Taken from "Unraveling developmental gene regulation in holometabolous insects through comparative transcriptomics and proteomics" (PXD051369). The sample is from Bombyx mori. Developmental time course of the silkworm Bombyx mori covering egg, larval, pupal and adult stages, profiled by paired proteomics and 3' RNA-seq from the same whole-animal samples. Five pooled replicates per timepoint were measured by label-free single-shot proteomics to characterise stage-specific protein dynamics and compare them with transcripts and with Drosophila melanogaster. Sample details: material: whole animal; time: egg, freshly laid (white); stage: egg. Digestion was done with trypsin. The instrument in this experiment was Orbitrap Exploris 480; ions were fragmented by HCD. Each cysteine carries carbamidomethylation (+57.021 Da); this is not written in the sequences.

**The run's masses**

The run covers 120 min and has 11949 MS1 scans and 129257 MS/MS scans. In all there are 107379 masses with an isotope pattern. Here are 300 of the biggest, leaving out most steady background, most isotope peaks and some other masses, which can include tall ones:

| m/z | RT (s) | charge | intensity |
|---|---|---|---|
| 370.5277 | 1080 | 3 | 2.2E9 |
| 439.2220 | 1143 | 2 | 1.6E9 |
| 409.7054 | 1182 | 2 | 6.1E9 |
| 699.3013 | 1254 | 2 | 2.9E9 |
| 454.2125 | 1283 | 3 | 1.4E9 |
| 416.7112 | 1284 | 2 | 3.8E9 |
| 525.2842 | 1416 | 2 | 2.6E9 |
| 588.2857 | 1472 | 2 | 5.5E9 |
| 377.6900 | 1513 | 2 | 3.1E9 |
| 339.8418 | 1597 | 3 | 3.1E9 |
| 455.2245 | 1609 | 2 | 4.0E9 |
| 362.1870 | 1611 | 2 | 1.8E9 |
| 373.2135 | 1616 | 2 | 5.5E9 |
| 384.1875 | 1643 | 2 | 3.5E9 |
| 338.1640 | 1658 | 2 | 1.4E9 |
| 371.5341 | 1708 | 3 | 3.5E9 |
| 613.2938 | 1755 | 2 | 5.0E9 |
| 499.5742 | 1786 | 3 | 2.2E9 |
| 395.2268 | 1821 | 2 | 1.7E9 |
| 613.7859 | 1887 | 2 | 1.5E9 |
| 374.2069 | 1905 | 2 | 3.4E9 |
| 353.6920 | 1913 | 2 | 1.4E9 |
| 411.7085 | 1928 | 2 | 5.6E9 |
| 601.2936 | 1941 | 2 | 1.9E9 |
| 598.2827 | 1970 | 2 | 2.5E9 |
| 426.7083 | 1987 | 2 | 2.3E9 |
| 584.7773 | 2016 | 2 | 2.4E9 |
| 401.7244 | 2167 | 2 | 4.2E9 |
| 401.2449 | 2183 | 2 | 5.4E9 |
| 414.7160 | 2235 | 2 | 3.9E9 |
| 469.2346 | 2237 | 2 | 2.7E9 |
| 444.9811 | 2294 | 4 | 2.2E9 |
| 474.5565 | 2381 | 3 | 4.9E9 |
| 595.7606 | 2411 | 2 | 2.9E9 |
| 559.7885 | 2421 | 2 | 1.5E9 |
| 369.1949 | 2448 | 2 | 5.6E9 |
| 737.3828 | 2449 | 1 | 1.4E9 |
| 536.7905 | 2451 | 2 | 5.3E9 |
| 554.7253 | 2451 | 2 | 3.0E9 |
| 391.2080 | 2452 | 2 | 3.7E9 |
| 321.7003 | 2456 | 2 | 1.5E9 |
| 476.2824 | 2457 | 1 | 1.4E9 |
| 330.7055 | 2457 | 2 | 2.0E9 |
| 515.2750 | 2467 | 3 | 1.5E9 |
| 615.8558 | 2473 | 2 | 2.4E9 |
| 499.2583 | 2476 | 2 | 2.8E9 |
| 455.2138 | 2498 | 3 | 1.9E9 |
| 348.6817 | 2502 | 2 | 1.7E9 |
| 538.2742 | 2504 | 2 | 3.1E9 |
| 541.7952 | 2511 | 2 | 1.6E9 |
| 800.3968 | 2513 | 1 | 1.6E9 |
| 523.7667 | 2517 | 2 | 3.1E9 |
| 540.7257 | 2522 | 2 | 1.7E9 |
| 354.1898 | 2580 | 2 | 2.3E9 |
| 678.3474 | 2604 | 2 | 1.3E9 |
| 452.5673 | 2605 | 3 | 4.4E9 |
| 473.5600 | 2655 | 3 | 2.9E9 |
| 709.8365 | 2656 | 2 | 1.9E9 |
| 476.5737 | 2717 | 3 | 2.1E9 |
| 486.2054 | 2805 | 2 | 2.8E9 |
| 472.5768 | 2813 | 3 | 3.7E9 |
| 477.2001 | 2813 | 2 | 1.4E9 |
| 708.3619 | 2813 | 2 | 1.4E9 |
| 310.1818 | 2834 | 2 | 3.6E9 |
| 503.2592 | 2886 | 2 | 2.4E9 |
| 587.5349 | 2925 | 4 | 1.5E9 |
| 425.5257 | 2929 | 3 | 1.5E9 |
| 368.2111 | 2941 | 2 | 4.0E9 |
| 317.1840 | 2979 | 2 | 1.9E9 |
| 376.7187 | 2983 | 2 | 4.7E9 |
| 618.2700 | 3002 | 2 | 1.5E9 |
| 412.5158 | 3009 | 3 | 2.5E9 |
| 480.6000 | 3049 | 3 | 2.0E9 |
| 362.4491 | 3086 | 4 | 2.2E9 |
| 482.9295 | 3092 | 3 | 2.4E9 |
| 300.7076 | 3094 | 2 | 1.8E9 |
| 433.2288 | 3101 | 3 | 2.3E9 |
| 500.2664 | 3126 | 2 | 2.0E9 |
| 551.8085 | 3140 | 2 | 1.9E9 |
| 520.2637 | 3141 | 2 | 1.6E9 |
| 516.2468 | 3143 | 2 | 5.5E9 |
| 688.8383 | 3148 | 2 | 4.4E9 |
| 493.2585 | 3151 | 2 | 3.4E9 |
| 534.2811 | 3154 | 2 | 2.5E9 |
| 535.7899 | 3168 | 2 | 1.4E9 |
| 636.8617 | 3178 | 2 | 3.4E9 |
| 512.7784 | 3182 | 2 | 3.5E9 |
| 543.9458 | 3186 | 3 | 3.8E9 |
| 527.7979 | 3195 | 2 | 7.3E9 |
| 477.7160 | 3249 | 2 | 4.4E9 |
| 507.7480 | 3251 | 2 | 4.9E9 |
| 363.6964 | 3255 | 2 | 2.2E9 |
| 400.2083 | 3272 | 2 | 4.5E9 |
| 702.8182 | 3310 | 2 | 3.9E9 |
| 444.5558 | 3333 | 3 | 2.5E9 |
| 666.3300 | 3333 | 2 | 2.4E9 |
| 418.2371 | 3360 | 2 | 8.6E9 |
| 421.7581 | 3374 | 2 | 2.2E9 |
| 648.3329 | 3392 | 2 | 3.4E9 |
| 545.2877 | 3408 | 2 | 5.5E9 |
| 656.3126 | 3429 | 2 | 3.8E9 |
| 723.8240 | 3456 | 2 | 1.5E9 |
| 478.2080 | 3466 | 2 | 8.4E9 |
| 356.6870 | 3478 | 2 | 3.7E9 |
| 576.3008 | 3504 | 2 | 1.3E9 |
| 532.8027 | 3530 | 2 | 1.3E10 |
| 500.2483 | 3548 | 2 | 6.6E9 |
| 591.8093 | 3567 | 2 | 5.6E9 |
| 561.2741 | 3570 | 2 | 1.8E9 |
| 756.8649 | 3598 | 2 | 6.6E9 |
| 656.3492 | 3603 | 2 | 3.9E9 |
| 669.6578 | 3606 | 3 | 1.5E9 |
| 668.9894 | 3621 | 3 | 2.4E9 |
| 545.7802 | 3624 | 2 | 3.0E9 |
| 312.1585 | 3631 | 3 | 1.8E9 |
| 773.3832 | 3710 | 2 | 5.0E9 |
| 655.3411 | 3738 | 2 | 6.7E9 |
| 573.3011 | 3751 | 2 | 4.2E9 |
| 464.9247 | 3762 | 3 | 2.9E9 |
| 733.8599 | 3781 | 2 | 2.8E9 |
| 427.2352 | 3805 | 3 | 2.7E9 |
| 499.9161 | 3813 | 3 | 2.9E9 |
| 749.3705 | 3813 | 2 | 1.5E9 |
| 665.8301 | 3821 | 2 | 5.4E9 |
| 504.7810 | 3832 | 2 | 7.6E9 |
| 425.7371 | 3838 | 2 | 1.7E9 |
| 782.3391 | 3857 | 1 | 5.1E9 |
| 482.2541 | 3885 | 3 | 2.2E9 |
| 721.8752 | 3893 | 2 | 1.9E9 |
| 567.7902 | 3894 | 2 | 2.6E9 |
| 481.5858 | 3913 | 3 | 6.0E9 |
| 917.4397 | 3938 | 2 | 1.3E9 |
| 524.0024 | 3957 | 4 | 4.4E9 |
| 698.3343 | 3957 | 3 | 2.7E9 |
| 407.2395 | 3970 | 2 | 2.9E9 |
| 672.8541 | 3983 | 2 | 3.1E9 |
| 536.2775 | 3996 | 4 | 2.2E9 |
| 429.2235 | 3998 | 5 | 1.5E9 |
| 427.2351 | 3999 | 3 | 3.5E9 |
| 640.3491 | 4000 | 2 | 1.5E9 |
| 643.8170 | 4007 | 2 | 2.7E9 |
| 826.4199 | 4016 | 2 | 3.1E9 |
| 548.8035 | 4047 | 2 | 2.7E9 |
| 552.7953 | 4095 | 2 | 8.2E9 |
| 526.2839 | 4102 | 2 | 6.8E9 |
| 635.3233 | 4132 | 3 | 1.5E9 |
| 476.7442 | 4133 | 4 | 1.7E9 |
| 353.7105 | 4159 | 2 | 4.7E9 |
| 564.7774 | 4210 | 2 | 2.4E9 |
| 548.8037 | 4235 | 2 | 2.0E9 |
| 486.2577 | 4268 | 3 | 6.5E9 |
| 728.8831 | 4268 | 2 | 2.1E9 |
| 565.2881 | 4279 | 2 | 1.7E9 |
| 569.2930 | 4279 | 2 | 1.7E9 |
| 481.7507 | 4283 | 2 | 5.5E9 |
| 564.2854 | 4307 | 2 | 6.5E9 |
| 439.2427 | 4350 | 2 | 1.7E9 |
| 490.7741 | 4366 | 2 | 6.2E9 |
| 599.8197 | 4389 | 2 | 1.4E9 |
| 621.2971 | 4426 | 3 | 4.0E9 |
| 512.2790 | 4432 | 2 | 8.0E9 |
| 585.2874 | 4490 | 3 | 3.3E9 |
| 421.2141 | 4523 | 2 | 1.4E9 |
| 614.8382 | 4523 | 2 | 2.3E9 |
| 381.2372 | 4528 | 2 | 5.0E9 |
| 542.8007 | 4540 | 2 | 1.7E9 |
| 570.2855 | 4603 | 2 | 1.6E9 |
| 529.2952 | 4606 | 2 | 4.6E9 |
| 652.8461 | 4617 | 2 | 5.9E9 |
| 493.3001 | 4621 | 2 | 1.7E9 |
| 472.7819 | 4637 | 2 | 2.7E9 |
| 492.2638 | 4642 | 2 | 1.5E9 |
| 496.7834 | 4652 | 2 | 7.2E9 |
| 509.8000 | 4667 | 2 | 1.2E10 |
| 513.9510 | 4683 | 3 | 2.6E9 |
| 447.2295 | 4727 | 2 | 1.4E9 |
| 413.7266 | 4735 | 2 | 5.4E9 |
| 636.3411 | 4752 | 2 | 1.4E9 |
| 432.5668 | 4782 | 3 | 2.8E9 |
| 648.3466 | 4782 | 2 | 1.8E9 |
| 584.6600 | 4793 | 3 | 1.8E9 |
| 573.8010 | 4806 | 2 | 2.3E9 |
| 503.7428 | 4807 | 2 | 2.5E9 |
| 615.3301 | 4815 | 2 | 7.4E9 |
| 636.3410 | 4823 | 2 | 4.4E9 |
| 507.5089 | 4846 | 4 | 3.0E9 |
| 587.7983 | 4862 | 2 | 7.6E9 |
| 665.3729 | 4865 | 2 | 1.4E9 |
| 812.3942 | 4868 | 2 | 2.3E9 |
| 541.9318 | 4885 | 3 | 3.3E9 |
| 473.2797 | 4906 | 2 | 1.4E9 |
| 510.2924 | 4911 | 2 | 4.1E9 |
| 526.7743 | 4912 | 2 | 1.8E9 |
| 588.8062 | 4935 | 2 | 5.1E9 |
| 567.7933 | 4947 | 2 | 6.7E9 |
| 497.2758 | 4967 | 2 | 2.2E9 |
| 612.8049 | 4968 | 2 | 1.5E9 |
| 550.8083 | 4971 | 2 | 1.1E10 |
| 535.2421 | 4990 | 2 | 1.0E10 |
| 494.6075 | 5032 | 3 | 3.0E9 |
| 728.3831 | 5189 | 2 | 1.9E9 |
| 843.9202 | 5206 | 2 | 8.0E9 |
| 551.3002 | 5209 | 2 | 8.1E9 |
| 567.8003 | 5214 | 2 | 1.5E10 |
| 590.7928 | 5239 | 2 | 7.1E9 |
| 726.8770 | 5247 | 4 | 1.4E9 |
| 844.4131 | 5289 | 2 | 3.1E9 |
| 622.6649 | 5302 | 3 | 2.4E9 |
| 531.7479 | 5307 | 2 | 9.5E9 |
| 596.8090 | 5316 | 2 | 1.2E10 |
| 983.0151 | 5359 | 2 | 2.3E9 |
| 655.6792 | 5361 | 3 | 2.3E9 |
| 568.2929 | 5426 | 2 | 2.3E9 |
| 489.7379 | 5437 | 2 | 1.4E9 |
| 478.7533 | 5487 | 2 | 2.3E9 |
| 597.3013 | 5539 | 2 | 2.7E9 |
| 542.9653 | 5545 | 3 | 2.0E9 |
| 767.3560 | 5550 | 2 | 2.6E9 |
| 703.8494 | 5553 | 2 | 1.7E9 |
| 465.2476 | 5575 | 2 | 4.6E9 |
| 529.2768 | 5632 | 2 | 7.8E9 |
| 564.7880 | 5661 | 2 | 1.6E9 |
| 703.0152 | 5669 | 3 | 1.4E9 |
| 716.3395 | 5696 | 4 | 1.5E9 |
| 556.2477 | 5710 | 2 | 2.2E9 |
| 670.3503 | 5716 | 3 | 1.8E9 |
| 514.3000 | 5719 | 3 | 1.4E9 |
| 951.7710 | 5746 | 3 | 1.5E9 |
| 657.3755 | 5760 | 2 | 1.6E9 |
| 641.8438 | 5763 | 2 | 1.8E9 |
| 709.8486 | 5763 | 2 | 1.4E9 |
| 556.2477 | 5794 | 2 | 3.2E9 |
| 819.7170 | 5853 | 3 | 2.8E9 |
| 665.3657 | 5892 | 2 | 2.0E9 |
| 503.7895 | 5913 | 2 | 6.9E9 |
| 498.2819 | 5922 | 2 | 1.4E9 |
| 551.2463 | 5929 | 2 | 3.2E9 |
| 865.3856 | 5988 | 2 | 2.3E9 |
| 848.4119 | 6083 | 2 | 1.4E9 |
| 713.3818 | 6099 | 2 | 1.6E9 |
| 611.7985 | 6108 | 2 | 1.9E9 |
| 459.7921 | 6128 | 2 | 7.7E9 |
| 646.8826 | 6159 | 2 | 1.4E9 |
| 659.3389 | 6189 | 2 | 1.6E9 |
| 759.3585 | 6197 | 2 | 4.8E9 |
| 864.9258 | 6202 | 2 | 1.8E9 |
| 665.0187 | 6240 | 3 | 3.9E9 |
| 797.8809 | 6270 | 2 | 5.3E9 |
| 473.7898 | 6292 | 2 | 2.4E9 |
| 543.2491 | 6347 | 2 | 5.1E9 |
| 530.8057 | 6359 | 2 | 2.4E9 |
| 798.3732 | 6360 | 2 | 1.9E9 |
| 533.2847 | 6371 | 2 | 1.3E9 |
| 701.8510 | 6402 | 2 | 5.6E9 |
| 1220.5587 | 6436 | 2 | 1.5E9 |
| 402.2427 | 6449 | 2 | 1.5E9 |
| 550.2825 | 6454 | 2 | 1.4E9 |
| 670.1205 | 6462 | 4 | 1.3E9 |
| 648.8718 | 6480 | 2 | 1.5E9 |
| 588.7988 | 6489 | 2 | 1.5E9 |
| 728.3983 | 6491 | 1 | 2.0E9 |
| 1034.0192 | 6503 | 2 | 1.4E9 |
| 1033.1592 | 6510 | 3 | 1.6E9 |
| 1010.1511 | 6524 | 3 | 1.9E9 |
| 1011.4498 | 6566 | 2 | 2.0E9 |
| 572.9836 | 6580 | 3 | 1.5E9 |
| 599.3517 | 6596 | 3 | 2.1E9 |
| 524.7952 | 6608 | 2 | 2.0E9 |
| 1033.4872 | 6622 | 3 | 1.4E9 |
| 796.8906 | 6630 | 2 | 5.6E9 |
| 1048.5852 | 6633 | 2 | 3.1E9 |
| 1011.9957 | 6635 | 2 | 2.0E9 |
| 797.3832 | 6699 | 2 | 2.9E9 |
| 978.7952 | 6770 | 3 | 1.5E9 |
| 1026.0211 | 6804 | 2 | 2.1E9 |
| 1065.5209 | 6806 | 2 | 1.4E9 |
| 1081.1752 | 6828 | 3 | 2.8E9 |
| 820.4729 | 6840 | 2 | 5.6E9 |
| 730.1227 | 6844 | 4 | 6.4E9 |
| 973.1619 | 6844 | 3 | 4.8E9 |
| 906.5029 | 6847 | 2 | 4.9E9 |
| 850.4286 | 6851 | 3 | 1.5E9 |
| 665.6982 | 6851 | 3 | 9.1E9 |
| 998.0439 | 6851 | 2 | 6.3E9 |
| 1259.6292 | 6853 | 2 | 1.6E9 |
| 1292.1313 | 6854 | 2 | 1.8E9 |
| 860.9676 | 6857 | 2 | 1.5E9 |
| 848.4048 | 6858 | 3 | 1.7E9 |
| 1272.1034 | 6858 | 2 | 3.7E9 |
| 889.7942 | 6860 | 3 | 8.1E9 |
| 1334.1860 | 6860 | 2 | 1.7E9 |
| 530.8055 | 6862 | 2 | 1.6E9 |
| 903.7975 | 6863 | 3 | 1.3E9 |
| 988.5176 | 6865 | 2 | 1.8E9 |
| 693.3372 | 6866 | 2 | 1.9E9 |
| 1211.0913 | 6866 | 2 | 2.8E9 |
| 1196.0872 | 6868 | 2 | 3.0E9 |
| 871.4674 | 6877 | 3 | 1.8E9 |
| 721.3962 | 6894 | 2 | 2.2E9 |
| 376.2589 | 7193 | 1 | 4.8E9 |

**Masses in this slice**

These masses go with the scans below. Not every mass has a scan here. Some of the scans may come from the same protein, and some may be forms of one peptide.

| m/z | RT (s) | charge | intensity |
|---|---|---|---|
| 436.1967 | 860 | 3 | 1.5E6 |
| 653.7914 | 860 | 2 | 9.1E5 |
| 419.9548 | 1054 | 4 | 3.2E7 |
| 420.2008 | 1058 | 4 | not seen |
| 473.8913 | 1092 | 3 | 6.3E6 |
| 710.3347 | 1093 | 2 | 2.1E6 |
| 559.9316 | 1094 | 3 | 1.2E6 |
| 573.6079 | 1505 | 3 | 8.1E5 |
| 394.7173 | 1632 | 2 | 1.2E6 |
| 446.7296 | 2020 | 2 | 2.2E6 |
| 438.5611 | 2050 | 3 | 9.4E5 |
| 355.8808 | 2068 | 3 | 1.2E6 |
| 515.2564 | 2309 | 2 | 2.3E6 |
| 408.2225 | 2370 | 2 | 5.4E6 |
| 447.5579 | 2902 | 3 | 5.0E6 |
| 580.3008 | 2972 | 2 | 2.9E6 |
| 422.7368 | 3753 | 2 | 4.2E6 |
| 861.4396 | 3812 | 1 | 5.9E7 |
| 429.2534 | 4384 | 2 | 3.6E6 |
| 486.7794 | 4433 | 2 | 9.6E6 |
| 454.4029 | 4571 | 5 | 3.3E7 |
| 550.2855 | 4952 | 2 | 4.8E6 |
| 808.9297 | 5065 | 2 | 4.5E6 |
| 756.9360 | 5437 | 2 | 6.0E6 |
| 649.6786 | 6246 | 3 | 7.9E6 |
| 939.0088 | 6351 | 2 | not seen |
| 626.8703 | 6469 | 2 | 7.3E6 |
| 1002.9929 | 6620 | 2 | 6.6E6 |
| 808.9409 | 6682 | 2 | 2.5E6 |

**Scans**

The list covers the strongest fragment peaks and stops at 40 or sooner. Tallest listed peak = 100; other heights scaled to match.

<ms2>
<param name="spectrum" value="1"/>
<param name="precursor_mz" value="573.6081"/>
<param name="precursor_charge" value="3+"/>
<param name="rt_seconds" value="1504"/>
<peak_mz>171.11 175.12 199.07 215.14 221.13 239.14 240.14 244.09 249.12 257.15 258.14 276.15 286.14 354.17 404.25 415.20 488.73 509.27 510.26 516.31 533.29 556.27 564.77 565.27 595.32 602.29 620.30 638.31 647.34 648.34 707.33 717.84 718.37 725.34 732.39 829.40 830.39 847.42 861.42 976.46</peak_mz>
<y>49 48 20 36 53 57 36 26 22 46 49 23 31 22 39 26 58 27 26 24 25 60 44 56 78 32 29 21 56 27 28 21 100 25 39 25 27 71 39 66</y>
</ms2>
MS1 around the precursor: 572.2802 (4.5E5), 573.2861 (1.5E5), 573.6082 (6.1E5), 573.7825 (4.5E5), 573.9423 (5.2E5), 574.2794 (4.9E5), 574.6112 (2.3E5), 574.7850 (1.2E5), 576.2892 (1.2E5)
Labelled peaks: y_2 = 276.15, y_3 = 404.25, y_4 = 533.29, y_5 = 647.34, y_6 = 718.37, y_7 = 847.42, y_8 = 976.46, y_8(2+) = 488.73, y_12(2+) = 717.84, y_2-H2O = 258.14, y_7-H2O = 829.40, y_7-NH3 = 830.39, y_7-H2O(2+) = 415.20, b_4-H2O = 510.26, b_5-H2O = 638.31, b_6-H2O = 725.34, a_2 = 257.15, internal DQ = 244.09
Matches:
- [Acetyl]-EIKDQSEEANEKEK (confidence 0.80)
- another sequence or form (confidence 0.20)
From: Heat shock protein hsp20.4 (Hsp20.4, Q9GSB6), if the peptide is right

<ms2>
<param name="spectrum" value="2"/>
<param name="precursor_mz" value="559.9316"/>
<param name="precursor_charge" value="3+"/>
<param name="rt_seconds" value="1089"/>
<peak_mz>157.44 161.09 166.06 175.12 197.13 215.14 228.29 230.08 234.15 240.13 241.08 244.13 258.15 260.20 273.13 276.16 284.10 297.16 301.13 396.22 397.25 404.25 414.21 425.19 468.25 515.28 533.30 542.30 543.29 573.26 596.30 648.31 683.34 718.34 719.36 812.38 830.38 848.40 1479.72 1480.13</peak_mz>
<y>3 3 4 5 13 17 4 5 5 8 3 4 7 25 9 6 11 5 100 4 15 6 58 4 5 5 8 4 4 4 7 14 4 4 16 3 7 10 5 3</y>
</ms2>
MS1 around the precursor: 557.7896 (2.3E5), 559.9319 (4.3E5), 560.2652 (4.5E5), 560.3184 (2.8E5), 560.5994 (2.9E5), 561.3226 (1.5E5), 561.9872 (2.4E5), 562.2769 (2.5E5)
Labelled peaks: y_2 = 276.16, y_3 = 404.25, y_4 = 533.30, y_5 = 648.31, y_6 = 719.36, y_7 = 848.40, y_12(2+) = 718.34, b_7 = 830.38, b_10(2+) = 573.26, y_2-H2O = 258.15, y_4-H2O = 515.28, b_4-H2O = 468.25, b_5-H2O = 596.30, b_6-H2O = 683.34, b_7-H2O = 812.38, a_2 = 215.14
Matches:
- EIKDQSEEAN[Deamidated]EKEK (confidence 0.99)
From: Heat shock protein hsp20.4 (Hsp20.4, Q9GSB6)

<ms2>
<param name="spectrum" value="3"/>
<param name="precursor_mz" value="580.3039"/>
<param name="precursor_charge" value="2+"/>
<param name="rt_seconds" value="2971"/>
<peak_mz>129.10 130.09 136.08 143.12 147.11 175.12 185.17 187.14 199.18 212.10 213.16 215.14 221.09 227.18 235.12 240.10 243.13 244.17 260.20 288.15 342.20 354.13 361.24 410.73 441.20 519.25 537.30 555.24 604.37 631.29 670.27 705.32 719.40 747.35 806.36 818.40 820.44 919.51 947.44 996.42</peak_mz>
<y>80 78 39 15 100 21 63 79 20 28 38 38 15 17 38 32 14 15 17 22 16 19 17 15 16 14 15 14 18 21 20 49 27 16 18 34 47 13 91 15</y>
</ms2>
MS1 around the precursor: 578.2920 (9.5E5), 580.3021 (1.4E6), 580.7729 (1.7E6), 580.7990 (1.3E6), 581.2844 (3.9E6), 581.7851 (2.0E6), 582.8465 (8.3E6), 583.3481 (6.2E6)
Labelled peaks: y_1 = 175.12, y_4 = 519.25, y_6 = 705.32, y_7 = 818.40, y_8 = 947.44, b_2 = 213.16, b_3 = 342.20, a_2 = 185.17
Matches:
- VIEIGESEQR (confidence 0.99)
From: Myosin-IB (A0A8R2QVR5)

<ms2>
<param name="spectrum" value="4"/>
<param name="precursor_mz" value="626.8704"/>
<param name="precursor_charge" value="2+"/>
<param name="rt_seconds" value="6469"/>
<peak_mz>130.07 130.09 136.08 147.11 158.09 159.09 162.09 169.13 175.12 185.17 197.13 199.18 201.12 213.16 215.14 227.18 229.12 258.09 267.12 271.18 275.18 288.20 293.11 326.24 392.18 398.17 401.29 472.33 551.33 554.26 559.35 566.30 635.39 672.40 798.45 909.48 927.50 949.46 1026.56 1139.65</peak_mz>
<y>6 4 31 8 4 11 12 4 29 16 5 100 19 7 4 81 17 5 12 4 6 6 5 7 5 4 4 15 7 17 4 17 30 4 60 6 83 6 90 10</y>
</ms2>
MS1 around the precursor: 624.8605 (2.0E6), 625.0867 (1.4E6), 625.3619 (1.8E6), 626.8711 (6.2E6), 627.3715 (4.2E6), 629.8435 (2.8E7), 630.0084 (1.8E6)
Labelled peaks: y_1 = 175.12, y_2 = 288.20, y_3 = 401.29, y_4 = 472.33, y_5 = 635.39, y_6 = 798.45, y_7 = 927.50, y_8 = 1026.56, y_9 = 1139.65, b_2 = 227.18, b_3 = 326.24, y_1-NH3 = 158.09, y_2-NH3 = 271.18, y_7-H2O = 909.48, a_2 = 199.18, internal LV-CO = 185.17, internal VE-CO = 201.12, internal LV = 213.16, internal VE = 229.12, internal EY = 293.11, internal VEY = 392.18, imm. Y = 136.08
Matches:
- LLVEYYALLR (confidence 0.99)
From: DNA replication licensing factor MCM6 (A0A8R2MAK1)

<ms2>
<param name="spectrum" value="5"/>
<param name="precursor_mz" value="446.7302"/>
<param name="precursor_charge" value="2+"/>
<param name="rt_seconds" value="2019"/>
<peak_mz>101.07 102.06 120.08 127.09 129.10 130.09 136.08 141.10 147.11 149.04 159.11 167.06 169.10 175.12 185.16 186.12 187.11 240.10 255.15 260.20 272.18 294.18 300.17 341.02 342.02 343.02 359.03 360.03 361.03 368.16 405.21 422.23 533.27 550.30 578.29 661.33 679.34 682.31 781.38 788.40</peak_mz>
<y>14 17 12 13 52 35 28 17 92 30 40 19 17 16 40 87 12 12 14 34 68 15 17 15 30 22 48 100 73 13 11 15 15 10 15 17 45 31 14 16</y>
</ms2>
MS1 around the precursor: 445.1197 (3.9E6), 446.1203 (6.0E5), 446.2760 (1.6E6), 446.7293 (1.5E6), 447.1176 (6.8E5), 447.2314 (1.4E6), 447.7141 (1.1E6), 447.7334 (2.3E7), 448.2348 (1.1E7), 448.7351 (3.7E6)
Labelled peaks: y_1 = 147.11, y_2 = 294.18, y_3 = 422.23, y_4 = 550.30, y_5 = 679.34, y_1-H2O = 129.10, y_1-NH3 = 130.09, y_3-NH3 = 405.21, y_4-NH3 = 533.27, y_5-H2O = 661.33, a_2 = 186.12, imm. Q = 101.07, imm. E = 102.06, imm. F = 120.08
Matches:
- NVEQQFK (confidence 0.99)
From: DNA replication licensing factor MCM6 (A0A8R2MAK1)

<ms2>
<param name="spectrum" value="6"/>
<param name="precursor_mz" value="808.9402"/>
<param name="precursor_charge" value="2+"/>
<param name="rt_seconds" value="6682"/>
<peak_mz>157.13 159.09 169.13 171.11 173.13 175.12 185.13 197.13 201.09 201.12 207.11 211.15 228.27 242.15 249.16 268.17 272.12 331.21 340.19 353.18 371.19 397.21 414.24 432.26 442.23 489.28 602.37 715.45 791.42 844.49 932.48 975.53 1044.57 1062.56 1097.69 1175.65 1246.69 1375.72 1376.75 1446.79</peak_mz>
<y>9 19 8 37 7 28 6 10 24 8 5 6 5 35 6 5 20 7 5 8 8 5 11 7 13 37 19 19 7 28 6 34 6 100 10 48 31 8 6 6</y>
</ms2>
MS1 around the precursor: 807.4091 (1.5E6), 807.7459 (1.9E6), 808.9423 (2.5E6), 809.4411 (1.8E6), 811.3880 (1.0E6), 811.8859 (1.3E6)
Labelled peaks: y_1 = 175.12, y_3 = 331.21, y_4 = 432.26, y_5 = 489.28, y_6 = 602.37, y_7 = 715.45, y_8 = 844.49, y_9 = 975.53, y_10 = 1062.56, y_11 = 1175.65, y_12 = 1246.69, y_13 = 1375.72, y_14 = 1446.79, b_2 = 171.11, b_3 = 242.15, b_4 = 371.19, b_5 = 442.23, y_8-NH3(2+) = 414.24, y_10-H2O = 1044.57, b_4-H2O = 353.18, internal LA-CO = 157.13, internal LS-CO = 173.13, internal LA = 185.13, internal AE = 201.09, internal LS = 201.12, internal AEA = 272.12
Matches:
- GLAEALSMELIGTGVR (confidence 0.99)
From: 3-dehydrosphinganine reductase (101742996, A0A8R2AUP7)

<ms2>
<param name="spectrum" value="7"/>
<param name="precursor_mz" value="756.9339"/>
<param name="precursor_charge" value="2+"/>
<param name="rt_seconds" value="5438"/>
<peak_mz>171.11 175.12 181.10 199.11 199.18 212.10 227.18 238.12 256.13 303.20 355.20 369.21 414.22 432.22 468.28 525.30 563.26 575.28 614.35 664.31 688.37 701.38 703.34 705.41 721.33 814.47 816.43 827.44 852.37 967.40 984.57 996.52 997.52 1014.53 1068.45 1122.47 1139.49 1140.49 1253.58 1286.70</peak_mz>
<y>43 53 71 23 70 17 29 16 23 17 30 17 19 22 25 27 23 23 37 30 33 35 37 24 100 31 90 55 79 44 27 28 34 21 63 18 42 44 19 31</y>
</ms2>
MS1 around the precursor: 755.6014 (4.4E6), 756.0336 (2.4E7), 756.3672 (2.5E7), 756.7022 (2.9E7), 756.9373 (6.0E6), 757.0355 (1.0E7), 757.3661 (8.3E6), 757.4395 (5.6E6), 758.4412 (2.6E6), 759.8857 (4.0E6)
Labelled peaks: y_3 = 303.20, y_6 = 614.35, y_7 = 701.38, y_8 = 814.47, y_10 = 984.57, y_14 = 1286.70, b_2 = 227.18, a_2 = 199.18
Matches:
- LISGSAGLLSPDVVGK (confidence 0.90)
From: 3-dehydrosphinganine reductase (101742996, A0A8R2AUP7)
Likely co-fragmented peptide: IPSAVGYQPTLATDMGTMQER [z=3] - y_1 = 175.12, b_4 = 369.21, y_3 = 432.22, b_5 = 468.28, b_6 = 525.30, y_4 = 563.26, y_5 = 664.31, b_7 = 688.37, y_6 = 721.33, b_8 = 816.43, y_7 = 852.37, y_8 = 967.40, b_10 = 1014.53, y_9 = 1068.45, y_10 = 1139.49

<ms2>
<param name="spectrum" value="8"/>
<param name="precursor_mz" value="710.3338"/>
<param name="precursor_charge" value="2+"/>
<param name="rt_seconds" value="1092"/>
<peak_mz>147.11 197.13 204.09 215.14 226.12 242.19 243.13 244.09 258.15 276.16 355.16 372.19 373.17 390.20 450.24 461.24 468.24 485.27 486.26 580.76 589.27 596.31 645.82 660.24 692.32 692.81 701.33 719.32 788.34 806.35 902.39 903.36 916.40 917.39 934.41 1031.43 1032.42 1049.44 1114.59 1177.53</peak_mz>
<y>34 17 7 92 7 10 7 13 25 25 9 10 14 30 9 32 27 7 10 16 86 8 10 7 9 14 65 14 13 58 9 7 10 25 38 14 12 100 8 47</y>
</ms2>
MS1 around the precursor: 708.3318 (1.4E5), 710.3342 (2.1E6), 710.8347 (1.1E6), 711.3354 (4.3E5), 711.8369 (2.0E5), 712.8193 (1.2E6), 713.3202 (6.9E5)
Compared with scan 2, the neutral mass is about 258.12 Da lighter. Shared peaks include scan 2's y_2. Shifted by that mass, divided by the ion's charge: that scan's y_5 to 390.20 (y_3 here), y_6 to 461.24 (y_4 here), y_12(2+) to 589.27 (y_10(2+) here).
Labelled peaks: y_1 = 147.11, y_2 = 276.16, y_3 = 390.20, y_4 = 461.24, y_6 = 719.32, y_7 = 806.35, y_8 = 934.41, y_9 = 1049.44, y_10 = 1177.53, y_10(2+) = 589.27, y_11(2+) = 645.82, b_2 = 243.13, b_4 = 486.26, y_2-H2O = 258.15, y_3-H2O = 372.19, y_3-NH3 = 373.17, y_7-H2O = 788.34, y_8-H2O = 916.40, y_8-NH3 = 917.39, y_9-H2O = 1031.43, y_9-NH3 = 1032.42, y_10-NH3(2+) = 580.76, b_4-H2O = 468.24, b_5-H2O = 596.31, a_2 = 215.14, p-H2O(2+) = 701.33, internal IK = 242.19, internal DQ = 244.09, internal IKDQ = 485.27
Matches:
- EIKDQSEEANEK (confidence 0.99)
From: Heat shock protein hsp20.4 (Hsp20.4, Q9GSB6)

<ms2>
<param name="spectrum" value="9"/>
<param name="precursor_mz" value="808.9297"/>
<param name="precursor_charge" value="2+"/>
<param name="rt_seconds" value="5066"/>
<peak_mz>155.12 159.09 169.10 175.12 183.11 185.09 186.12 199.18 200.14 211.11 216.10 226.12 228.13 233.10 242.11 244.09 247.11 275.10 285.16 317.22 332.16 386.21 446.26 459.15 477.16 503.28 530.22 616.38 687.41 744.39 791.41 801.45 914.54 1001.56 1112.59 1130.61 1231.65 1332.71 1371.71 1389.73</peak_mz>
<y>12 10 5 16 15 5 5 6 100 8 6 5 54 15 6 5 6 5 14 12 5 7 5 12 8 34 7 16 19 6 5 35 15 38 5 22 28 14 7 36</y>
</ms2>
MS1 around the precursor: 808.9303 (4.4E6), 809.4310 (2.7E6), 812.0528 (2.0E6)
Labelled peaks: y_3 = 317.22, y_4 = 446.26, y_5 = 503.28, y_7 = 687.41, y_8 = 801.45, y_9 = 914.54, y_10 = 1001.56, y_11 = 1130.61, y_12 = 1231.65, y_13 = 1332.71, y_14 = 1389.73, b_2 = 228.13, b_3 = 285.16, b_4 = 386.21, y_14-H2O = 1371.71, b_2-NH3 = 211.11, a_2 = 200.14, internal GEG = 244.09
Matches:
- NLGTTESINALGEGLK (confidence 0.99)
From: Deoxyhypusine hydroxylase (100188970, B5TJK7)

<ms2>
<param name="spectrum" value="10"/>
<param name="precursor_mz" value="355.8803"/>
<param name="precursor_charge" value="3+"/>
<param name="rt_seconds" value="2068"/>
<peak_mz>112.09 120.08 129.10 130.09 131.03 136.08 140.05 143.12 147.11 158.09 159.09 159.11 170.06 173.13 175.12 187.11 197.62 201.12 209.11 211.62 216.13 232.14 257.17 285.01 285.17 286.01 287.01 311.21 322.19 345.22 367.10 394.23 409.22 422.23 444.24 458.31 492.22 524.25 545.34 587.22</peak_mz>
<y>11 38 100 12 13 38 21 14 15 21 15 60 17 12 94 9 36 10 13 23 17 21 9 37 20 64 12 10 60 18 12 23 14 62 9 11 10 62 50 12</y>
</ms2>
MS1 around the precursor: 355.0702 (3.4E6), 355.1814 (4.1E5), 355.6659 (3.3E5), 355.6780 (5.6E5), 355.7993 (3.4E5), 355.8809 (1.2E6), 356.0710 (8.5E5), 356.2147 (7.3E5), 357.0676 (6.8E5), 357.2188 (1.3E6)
Labelled peaks: y_1 = 175.12, y_2 = 232.14, y_3 = 345.22, y_4 = 458.31, y_5 = 545.34, b_3 = 285.17, b_4 = 422.23, b_4(2+) = 211.62, y_1-NH3 = 158.09, a_3 = 257.17, a_4 = 394.23, imm. R-NH3 = 112.09
Matches:
- RGAHVSIIGR (confidence 0.99)
From: 3-dehydrosphinganine reductase (101742996, A0A8R2AUP7)

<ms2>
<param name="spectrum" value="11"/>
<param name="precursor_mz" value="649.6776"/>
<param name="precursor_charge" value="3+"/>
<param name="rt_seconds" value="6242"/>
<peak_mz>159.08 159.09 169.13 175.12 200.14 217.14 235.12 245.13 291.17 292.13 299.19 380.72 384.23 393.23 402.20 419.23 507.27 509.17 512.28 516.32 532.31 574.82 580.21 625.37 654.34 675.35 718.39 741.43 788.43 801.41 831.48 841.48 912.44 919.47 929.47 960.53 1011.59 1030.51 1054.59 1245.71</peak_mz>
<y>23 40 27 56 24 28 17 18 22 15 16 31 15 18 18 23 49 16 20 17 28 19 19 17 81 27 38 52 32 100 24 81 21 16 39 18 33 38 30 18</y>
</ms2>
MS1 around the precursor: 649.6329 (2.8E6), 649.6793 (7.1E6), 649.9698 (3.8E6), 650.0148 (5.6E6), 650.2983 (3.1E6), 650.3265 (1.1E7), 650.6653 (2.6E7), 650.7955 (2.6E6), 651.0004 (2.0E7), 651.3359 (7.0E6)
Labelled peaks: y_1 = 175.12, y_4 = 516.32, y_7 = 841.48, y_9 = 1011.59, y_10(2+) = 574.82, y_11 = 1245.71, b_2 = 159.08
Matches:
- GTEDIVSPHGIPLDLLDR (confidence 0.90)
From: RuvB-like helicase (101739823, A0A8R1WGY9)

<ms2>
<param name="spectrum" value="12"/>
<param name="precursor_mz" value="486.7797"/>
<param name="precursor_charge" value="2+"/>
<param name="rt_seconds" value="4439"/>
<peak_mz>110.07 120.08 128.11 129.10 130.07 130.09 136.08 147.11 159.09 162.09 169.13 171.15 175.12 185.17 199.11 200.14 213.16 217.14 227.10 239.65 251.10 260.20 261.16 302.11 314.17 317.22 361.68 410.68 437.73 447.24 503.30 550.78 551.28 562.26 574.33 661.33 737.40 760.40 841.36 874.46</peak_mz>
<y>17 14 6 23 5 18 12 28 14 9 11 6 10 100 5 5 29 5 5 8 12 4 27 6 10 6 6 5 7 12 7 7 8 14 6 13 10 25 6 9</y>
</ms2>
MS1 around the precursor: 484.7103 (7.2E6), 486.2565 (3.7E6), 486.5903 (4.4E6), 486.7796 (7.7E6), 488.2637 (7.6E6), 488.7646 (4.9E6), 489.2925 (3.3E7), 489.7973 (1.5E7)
Labelled peaks: y_1 = 147.11, y_2 = 261.16, y_3 = 447.24, y_4 = 562.26, y_5 = 661.33, y_6 = 760.40, b_2 = 213.16, y_1-H2O = 129.10, y_1-NH3 = 130.09, a_2 = 185.17, internal DW = 302.11, internal VVD = 314.17, imm. W = 159.09
Matches:
- VIVVDWNK (confidence 0.99)
From: Mitochondrial import inner membrane translocase subunit TIM50 (A0A8R2GAE2)
Likely co-fragmented peptide: VIGSPEHYAWGIK [z=3] - y_2 = 260.20, y_3 = 317.22, y_4 = 503.30, y_5 = 574.33, y_6 = 737.40, y_7 = 874.46

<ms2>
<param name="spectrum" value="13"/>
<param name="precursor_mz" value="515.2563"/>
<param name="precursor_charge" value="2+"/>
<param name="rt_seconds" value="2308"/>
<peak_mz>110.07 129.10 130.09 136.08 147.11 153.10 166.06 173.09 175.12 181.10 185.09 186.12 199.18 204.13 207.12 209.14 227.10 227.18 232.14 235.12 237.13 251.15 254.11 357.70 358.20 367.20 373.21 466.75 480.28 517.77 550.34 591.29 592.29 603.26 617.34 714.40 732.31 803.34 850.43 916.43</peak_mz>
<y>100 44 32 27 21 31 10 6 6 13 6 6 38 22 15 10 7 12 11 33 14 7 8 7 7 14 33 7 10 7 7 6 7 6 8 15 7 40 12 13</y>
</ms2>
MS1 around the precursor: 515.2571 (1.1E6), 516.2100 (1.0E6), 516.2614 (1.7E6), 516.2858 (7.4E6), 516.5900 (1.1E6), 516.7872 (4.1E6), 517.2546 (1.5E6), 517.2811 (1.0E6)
Labelled peaks: y_1 = 147.11, y_3 = 373.21, y_5 = 603.26, y_6 = 732.31, y_7 = 803.34, y_8 = 916.43, b_2 = 227.18, y_1-H2O = 129.10, y_1-NH3 = 130.09, a_2 = 199.18
Matches:
- ILAEDDPEK (confidence 0.90)
From: PAT complex subunit CCDC47 (101738481, A0A8R1WK87)

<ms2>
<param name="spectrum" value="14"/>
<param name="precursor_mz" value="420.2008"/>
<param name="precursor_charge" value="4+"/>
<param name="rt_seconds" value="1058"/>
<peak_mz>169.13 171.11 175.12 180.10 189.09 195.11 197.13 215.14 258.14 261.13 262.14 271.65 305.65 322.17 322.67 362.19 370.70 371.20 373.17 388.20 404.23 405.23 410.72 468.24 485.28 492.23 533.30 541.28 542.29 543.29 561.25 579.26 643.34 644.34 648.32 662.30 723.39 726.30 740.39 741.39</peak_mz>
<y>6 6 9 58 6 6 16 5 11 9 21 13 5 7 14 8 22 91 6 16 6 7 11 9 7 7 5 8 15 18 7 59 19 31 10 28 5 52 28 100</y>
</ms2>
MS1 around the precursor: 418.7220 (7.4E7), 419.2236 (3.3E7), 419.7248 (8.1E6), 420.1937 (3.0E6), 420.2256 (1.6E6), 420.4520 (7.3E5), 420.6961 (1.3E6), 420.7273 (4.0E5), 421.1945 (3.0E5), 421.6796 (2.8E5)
Labelled peaks: y_4 = 533.30, y_5 = 648.32, y_2-H2O = 258.14, b_4-H2O = 468.24, a_2 = 215.14
Matches:
- EIKDQSEEAN[Deamidated]EKEK (confidence 0.55)
- another sequence or form (confidence 0.45)
From: Heat shock protein hsp20.4 (Hsp20.4, Q9GSB6), if the peptide is right

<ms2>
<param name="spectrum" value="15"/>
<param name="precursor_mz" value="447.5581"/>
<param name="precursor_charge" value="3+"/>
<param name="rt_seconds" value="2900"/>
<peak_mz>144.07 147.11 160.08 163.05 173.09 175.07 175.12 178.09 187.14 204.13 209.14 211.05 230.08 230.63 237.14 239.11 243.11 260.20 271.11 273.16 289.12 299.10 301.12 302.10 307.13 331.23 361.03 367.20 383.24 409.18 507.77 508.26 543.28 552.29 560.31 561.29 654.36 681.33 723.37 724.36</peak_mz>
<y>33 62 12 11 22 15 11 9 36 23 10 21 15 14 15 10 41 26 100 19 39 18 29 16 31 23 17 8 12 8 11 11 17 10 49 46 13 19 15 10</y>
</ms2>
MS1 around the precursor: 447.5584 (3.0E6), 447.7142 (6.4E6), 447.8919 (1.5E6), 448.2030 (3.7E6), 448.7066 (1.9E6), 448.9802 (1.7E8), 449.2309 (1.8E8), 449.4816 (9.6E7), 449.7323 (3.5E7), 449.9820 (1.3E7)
Labelled peaks: y_1 = 147.11, y_3 = 383.24, y_6 = 654.36, y_10-NH3(2+) = 561.29, a_2 = 175.07
Matches:
- DSTHFVDGVHVK (confidence 0.90)
From: Mitochondrial import inner membrane translocase subunit TIM50 (A0A8R2GAE2)

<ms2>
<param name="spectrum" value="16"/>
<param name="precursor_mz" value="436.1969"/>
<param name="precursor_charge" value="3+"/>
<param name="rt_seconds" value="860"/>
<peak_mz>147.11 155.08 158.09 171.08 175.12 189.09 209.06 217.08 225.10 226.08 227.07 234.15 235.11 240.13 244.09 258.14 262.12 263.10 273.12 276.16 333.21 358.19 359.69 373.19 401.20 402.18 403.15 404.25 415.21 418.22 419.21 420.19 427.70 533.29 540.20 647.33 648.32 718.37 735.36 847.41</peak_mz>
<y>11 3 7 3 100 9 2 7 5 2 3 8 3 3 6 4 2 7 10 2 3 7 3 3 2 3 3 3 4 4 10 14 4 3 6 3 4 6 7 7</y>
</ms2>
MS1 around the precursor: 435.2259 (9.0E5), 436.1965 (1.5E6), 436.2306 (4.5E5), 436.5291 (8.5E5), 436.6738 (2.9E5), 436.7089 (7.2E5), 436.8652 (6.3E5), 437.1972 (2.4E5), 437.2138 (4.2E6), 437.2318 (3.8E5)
Relative to scan 2, this peptide measures about 371.20 Da lighter. Recurring here: that scan's y_2, y_3 and y_4.
Labelled peaks: y_1 = 147.11, y_2 = 276.16, y_3 = 404.25, y_4 = 533.29, y_5 = 647.33, y_6 = 718.37, y_6(2+) = 359.69, y_7 = 847.41, b_2 = 244.09, y_2-H2O = 258.14, y_7-H2O(2+) = 415.21, b_2-H2O = 226.08, b_2-NH3 = 227.07
Matches:
- DQSEEANEKEK (confidence 0.99)
From: Heat shock protein hsp20.4 (Hsp20.4, Q9GSB6)

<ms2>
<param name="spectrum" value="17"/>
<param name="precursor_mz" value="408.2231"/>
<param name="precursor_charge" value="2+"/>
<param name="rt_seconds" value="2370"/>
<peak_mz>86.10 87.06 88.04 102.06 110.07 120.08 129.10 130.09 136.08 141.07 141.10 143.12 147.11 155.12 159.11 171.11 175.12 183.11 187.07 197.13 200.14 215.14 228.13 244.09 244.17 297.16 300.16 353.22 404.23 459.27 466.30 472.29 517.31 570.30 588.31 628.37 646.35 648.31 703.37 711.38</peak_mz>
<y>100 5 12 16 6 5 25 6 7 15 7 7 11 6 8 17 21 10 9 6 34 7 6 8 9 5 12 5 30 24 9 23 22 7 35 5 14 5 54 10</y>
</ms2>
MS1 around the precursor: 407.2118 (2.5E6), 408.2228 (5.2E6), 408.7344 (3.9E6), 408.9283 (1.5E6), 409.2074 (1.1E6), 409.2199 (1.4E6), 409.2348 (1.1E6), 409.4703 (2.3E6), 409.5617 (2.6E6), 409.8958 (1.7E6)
Labelled peaks: y_1 = 175.12, y_4 = 459.27, y_5 = 588.31, b_2 = 228.13, y_5-H2O = 570.30, a_1 = 87.06, a_2 = 200.14, internal LEG = 300.16, imm. L/I = 86.10, imm. E = 102.06
Matches:
- NLEGLNR (confidence 0.90)
From: Mitochondrial import inner membrane translocase subunit TIM50 (A0A8R2GAE2)

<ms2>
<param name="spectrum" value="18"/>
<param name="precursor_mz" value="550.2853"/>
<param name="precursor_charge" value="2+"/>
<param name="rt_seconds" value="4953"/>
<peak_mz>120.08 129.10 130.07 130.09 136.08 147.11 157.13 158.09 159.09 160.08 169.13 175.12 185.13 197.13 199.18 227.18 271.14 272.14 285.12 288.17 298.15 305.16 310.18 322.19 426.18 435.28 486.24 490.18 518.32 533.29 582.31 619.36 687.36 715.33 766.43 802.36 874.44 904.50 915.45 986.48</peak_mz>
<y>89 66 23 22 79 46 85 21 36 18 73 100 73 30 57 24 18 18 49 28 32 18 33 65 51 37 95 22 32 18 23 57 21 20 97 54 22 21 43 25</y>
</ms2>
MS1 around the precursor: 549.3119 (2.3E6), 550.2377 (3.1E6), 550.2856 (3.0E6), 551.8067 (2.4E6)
Labelled peaks: y_1 = 147.11, y_2 = 310.18, y_5 = 715.33, y_6 = 802.36, y_7 = 915.45, y_8 = 986.48, b_2 = 185.13, y_1-H2O = 129.10, y_1-NH3 = 130.09, a_2 = 157.13, imm. F = 120.08, imm. Y = 136.08
Matches:
- LALSFEEYK (confidence 0.99)
From: DNA replication licensing factor MCM6 (A0A8R2MAK1)

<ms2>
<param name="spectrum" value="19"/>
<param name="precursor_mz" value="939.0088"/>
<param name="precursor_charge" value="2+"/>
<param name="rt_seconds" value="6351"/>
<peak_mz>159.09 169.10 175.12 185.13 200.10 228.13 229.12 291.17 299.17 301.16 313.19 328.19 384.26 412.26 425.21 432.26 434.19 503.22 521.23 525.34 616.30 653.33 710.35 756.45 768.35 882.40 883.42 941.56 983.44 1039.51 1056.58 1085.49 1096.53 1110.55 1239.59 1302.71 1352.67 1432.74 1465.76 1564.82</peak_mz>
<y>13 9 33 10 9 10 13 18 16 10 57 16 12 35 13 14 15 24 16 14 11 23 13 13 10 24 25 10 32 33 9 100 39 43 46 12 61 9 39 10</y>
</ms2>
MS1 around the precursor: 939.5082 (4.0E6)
Labelled peaks: y_1 = 175.12, y_3 = 425.21, y_5 = 653.33, y_6 = 768.35, y_9 = 1039.51, y_10 = 1110.55, y_11 = 1239.59, y_12 = 1352.67, y_13 = 1465.76, y_14 = 1564.82, b_2 = 185.13, b_3 = 313.19, b_4 = 412.26, b_5 = 525.34, a_4 = 384.26, internal AQ = 200.10, internal QV = 228.13, internal LD = 229.12, internal AQV = 299.17, internal LDV = 328.19
Matches:
- IAQVILEATGLDVESYR (confidence 0.99)
From: Myosin heavy chain, muscle (A0A8R2QX97)

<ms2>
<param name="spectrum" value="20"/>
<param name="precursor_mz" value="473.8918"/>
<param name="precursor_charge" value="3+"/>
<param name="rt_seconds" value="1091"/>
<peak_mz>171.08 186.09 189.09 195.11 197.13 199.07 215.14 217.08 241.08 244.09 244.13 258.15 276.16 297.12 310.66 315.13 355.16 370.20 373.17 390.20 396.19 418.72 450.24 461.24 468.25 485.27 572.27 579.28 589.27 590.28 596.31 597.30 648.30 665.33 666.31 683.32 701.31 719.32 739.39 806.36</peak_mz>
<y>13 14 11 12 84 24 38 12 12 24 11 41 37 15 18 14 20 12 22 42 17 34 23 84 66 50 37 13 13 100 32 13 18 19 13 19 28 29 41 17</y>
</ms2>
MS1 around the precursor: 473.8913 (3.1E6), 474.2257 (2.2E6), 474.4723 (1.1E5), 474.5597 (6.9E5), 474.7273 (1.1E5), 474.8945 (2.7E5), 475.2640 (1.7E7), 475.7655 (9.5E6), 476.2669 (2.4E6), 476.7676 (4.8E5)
Same neutral mass as scan 8, in a different charge state and at about the same time. Recurring here: that scan's y_2, y_3, y_4, y_6, y_7 and y_10(2+).
Labelled peaks: y_2 = 276.16, y_3 = 390.20, y_4 = 461.24, y_5 = 590.28, y_6 = 719.32, y_7 = 806.36, y_10(2+) = 589.27, y_2-H2O = 258.15, y_3-NH3 = 373.17, y_5-H2O = 572.27, y_6-H2O = 701.31, b_4-H2O = 468.25, b_5-H2O = 596.31, a_2 = 215.14, internal AN = 186.09, internal SE-CO = 189.09, internal SE-H2O = 199.07, internal SE = 217.08, internal DQ = 244.09, internal KD = 244.13, internal EAN-H2O = 297.12, internal EAN = 315.13, internal IKDQ = 485.27
Matches:
- EIKDQSEEANEK (confidence 0.99)
From: Heat shock protein hsp20.4 (Hsp20.4, Q9GSB6)

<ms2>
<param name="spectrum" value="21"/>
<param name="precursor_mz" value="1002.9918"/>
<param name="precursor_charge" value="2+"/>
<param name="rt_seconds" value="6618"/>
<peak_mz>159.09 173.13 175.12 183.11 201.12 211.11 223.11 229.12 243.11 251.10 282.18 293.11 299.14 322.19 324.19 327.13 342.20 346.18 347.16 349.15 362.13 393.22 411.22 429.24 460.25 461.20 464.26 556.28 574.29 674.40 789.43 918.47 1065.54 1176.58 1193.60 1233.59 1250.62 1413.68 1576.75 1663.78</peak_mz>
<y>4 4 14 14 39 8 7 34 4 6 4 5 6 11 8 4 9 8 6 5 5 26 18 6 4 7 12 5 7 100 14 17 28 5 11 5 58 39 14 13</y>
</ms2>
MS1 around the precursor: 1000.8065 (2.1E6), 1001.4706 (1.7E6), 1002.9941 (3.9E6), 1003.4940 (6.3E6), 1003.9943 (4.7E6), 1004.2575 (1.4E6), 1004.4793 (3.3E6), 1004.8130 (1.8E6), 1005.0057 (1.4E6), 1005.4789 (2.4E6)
Labelled peaks: y_1 = 175.12, y_2 = 322.19, y_4 = 464.26, y_6 = 674.40, y_7 = 789.43, y_8 = 918.47, y_9 = 1065.54, y_10 = 1193.60, y_11 = 1250.62, y_12 = 1413.68, y_13 = 1576.75, y_14 = 1663.78, b_2 = 229.12, b_3 = 342.20, b_4 = 429.24, y_10-NH3 = 1176.58, y_11-NH3 = 1233.59, b_2-H2O = 211.11, b_3-H2O = 324.19, b_4-H2O = 411.22, b_5-H2O = 574.29, a_2 = 201.12, internal SY-CO = 223.11, internal SY = 251.10, internal PIA = 282.18, internal YY-CO = 299.14, internal YY = 327.13, internal YGQ = 349.15
Matches:
- EVLSYYGQFEDPIAAFR (confidence 0.99)
From: Mitochondrial import inner membrane translocase subunit TIM50 (A0A8R2GAE2)

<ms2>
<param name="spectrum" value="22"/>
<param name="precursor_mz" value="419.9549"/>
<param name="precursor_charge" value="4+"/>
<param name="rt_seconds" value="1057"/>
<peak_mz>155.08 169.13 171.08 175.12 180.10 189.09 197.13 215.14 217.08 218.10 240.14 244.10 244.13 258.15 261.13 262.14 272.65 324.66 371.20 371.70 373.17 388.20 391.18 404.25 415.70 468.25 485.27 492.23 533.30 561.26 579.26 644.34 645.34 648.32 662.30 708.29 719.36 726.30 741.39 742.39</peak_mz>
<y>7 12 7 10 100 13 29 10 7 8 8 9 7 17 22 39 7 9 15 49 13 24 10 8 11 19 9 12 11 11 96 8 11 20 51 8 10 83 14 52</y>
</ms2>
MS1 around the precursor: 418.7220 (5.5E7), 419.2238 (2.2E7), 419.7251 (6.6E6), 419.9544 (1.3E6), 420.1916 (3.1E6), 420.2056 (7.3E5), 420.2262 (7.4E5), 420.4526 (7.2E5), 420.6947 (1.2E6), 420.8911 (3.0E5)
Labelled peaks: y_3 = 404.25, y_4 = 533.30, b_7(2+) = 415.70, y_2-H2O = 258.15, b_4-H2O = 468.25, a_2 = 215.14
Matches:
- EIKDQSEEANEKEK (confidence 0.60)
- another sequence or form (confidence 0.40)
From: Heat shock protein hsp20.4 (Hsp20.4, Q9GSB6), if the peptide is right
Likely co-fragmented peptide: IM[Oxidation]STEDK [z=2] - b_2 = 261.13, y_2 = 262.14, y_3 = 391.18, y_4 = 492.23, y_5 = 579.26, y_6 = 726.30

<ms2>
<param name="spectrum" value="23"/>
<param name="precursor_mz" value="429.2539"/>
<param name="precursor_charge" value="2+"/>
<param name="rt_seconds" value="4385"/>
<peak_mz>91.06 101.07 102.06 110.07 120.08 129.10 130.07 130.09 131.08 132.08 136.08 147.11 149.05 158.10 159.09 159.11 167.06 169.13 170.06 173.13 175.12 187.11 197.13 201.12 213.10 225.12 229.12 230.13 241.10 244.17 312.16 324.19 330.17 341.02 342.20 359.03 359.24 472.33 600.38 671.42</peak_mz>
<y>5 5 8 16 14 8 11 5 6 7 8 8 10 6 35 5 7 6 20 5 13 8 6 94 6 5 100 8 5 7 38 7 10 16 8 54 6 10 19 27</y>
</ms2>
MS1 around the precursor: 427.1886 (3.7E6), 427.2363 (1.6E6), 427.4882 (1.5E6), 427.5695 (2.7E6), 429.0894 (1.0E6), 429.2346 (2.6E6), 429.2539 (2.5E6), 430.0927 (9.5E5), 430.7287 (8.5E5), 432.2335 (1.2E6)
Labelled peaks: y_1 = 175.12, y_3 = 359.24, y_4 = 472.33, y_5 = 600.38, y_6 = 671.42, a_2 = 230.13, imm. Q = 101.07, imm. W = 159.09
Matches:
- WAQLALR (confidence 0.99)
From: PX domain-containing protein (A0A8R1WKL5)

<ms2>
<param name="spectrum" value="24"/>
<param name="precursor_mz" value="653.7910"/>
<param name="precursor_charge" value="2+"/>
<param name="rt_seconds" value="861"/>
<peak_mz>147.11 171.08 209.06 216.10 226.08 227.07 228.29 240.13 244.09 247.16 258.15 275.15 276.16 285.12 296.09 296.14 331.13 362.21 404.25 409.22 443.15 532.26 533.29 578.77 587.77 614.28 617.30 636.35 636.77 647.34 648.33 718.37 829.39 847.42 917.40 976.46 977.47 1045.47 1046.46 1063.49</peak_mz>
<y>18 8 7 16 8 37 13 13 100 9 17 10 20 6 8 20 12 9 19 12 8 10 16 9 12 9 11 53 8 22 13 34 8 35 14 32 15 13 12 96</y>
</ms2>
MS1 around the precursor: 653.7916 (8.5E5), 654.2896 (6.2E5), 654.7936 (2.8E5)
The same neutral mass as scan 16, in a different charge state and at about the same time. Recurring here: scan 16's b_2, y_1, y_2, y_3, y_4, y_5, y_6 and y_7.
Labelled peaks: y_1 = 147.11, y_2 = 276.16, y_3 = 404.25, y_4 = 533.29, y_5 = 647.34, y_6 = 718.37, y_7 = 847.42, y_8 = 976.46, y_9 = 1063.49, y_9(2+) = 532.26, b_2 = 244.09, b_3 = 331.13, y_2-H2O = 258.15, y_7-H2O = 829.39, y_9-H2O = 1045.47, y_9-NH3 = 1046.46, y_10-NH3(2+) = 587.77, b_2-H2O = 226.08, b_2-NH3 = 227.07, b_4-NH3 = 443.15, a_2 = 216.10
Matches:
- DQSEEANEKEK (confidence 0.99)
From: Heat shock protein hsp20.4 (Hsp20.4, Q9GSB6)

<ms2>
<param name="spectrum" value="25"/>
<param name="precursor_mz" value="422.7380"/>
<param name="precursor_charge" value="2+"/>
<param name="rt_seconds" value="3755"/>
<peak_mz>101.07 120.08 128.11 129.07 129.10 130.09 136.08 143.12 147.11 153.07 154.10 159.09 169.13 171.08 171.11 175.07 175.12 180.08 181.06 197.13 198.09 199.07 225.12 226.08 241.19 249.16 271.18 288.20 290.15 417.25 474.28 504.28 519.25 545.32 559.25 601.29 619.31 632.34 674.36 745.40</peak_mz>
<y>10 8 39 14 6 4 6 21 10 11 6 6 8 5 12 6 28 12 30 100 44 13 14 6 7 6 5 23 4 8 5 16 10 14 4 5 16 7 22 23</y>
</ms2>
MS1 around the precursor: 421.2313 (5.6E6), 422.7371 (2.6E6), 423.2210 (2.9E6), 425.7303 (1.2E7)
Labelled peaks: y_1 = 175.12, y_2 = 288.20, y_3 = 474.28, y_4 = 545.32, y_5 = 674.36, y_6 = 745.40, b_2 = 171.11, y_2-NH3 = 271.18, a_2 = 143.12, imm. W = 159.09
Matches:
- VAEAWLR (confidence 0.99)
From: PAT complex subunit CCDC47 (101738481, A0A8R1WK87)

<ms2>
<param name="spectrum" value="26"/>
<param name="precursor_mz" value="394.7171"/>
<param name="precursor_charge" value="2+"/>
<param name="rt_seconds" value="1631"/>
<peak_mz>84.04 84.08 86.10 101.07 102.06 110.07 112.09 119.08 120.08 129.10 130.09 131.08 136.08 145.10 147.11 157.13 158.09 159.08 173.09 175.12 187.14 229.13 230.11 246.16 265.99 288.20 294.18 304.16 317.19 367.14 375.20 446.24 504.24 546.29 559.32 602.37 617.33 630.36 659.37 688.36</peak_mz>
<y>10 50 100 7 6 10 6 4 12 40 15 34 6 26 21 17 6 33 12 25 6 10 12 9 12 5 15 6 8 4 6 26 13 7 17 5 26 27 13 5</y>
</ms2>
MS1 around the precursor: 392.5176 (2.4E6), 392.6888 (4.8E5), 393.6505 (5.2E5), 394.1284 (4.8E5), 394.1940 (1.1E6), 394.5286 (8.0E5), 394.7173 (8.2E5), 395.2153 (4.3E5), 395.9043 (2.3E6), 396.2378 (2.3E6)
Labelled peaks: y_1 = 175.12, y_2 = 246.16, y_3 = 317.19, y_4 = 446.24, y_5 = 559.32, y_6 = 630.36, b_2 = 159.08, b_3 = 230.11, y_1-NH3 = 158.09, y_2-NH3 = 229.13, a_2 = 131.08, imm. E-H2O = 84.04, imm. L/I = 86.10, imm. E = 102.06, imm. R-NH3 = 112.09
Matches:
- SAAIEAAR (confidence 0.99)
From: 3-dehydrosphinganine reductase (101742996, A0A8R2AUP7)
Likely co-fragmented peptide: TALEEAR [z=2] - b_2 = 173.09, y_3 = 375.20, y_4 = 504.24, y_5 = 617.33, y_6 = 688.36

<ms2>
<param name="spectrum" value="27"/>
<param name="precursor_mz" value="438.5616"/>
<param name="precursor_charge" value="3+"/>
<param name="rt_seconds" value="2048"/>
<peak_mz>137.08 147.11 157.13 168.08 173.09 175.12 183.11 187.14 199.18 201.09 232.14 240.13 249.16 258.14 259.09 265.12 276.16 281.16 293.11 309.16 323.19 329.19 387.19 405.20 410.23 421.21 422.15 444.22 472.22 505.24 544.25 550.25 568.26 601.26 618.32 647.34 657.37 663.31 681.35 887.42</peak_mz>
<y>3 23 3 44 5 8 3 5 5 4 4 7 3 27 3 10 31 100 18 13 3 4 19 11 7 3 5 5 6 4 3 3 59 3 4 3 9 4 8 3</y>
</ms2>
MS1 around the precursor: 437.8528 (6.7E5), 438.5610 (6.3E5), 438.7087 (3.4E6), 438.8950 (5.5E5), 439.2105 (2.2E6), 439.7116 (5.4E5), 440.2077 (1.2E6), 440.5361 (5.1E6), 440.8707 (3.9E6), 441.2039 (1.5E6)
Labelled peaks: y_1 = 175.12, y_5 = 657.37, y_5(2+) = 329.19, y_7 = 887.42, y_7(2+) = 444.22, y_9(2+) = 544.25, a_2 = 199.18
Matches:
- ILAEDDPEKQR (confidence 0.90)
From: PAT complex subunit CCDC47 (101738481, A0A8R1WK87)

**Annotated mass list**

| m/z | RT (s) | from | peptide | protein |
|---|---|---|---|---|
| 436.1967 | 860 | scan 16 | DQSEEANEKEK | Hsp20.4 |
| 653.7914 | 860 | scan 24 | DQSEEANEKEK | Hsp20.4 |
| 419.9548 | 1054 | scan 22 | EIKDQSEEANEKEK (uncertain) | Hsp20.4, if the peptide is right |
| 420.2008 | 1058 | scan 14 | EIKDQSEEAN[Deamidated]EKEK (uncertain) | Hsp20.4, if the peptide is right |
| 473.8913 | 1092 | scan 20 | EIKDQSEEANEK | Hsp20.4 |
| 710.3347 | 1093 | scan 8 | EIKDQSEEANEK | Hsp20.4 |
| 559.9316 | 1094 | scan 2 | EIKDQSEEAN[Deamidated]EKEK | Hsp20.4 |
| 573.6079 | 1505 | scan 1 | [Acetyl]-EIKDQSEEANEKEK (uncertain) | Hsp20.4, if the peptide is right |
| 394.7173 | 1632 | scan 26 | SAAIEAAR | 3-dehydrosphinganine reductase (A0A8R2AUP7) |
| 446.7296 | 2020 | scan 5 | NVEQQFK | DNA replication licensing factor MCM6 (A0A8R2MAK1) |
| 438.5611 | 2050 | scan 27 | ILAEDDPEKQR | PAT complex subunit CCDC47 (A0A8R1WK87) |
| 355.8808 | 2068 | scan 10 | RGAHVSIIGR | 3-dehydrosphinganine reductase (A0A8R2AUP7) |
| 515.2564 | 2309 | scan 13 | ILAEDDPEK | PAT complex subunit CCDC47 (A0A8R1WK87) |
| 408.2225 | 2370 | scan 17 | NLEGLNR | Mitochondrial import inner membrane translocase subunit TIM50 (A0A8R2GAE2) |
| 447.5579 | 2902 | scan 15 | DSTHFVDGVHVK | Mitochondrial import inner membrane translocase subunit TIM50 (A0A8R2GAE2) |
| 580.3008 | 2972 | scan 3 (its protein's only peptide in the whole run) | VIEIGESEQR | Myosin-IB (A0A8R2QVR5) (rests on one peptide) |
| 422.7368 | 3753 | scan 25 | VAEAWLR | PAT complex subunit CCDC47 (A0A8R1WK87) |
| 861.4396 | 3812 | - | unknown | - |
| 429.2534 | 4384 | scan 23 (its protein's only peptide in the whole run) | WAQLALR | PX domain-containing protein (A0A8R1WKL5) (rests on one peptide) |
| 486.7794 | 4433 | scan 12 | VIVVDWNK | Mitochondrial import inner membrane translocase subunit TIM50 (A0A8R2GAE2) |
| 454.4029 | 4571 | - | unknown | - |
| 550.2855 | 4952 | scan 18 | LALSFEEYK | DNA replication licensing factor MCM6 (A0A8R2MAK1) |
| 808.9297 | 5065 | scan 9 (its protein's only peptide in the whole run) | NLGTTESINALGEGLK | Deoxyhypusine hydroxylase (B5TJK7) (rests on one peptide) |
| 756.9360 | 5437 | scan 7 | LISGSAGLLSPDVVGK | 3-dehydrosphinganine reductase (A0A8R2AUP7) |
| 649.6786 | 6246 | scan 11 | GTEDIVSPHGIPLDLLDR | RuvB-like helicase (A0A8R1WGY9) |
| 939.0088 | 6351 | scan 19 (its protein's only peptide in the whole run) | IAQVILEATGLDVESYR | Myosin heavy chain, muscle (A0A8R2QX97) (rests on one peptide) |
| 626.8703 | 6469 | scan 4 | LLVEYYALLR | DNA replication licensing factor MCM6 (A0A8R2MAK1) |
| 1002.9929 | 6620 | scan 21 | EVLSYYGQFEDPIAAFR | Mitochondrial import inner membrane translocase subunit TIM50 (A0A8R2GAE2) |
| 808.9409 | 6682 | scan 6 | GLAEALSMELIGTGVR | 3-dehydrosphinganine reductase (A0A8R2AUP7) |

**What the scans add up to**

- Scans 2, 8, 16, 20 and 24: 3 peptides of Heat shock protein hsp20.4 (Hsp20.4, Q9GSB6). These scans cover residues 168-181 of its 181 residues. Scans 1, 14 and 22 may belong here too.
- Scans 4, 5 and 18: 3 peptides of DNA replication licensing factor MCM6 (A0A8R2MAK1). These scans cover residues 166-172, 592-601 and 700-708 of its 816 residues.
- Scans 6, 7, 10 and 26: 4 peptides of 3-dehydrosphinganine reductase (101742996, A0A8R2AUP7). These scans cover residues 50-67, 199-214 and 241-256 of its 330 residues.
- Scans 12, 15, 17 and 21: 4 peptides of Mitochondrial import inner membrane translocase subunit TIM50 (A0A8R2GAE2). These scans cover residues 261-279, 284-291 and 336-352 of its 386 residues.
- Scans 13, 25 and 27: 3 peptides of PAT complex subunit CCDC47 (101738481, A0A8R1WK87). These scans cover residues 397-403 and 428-438 of its 464 residues.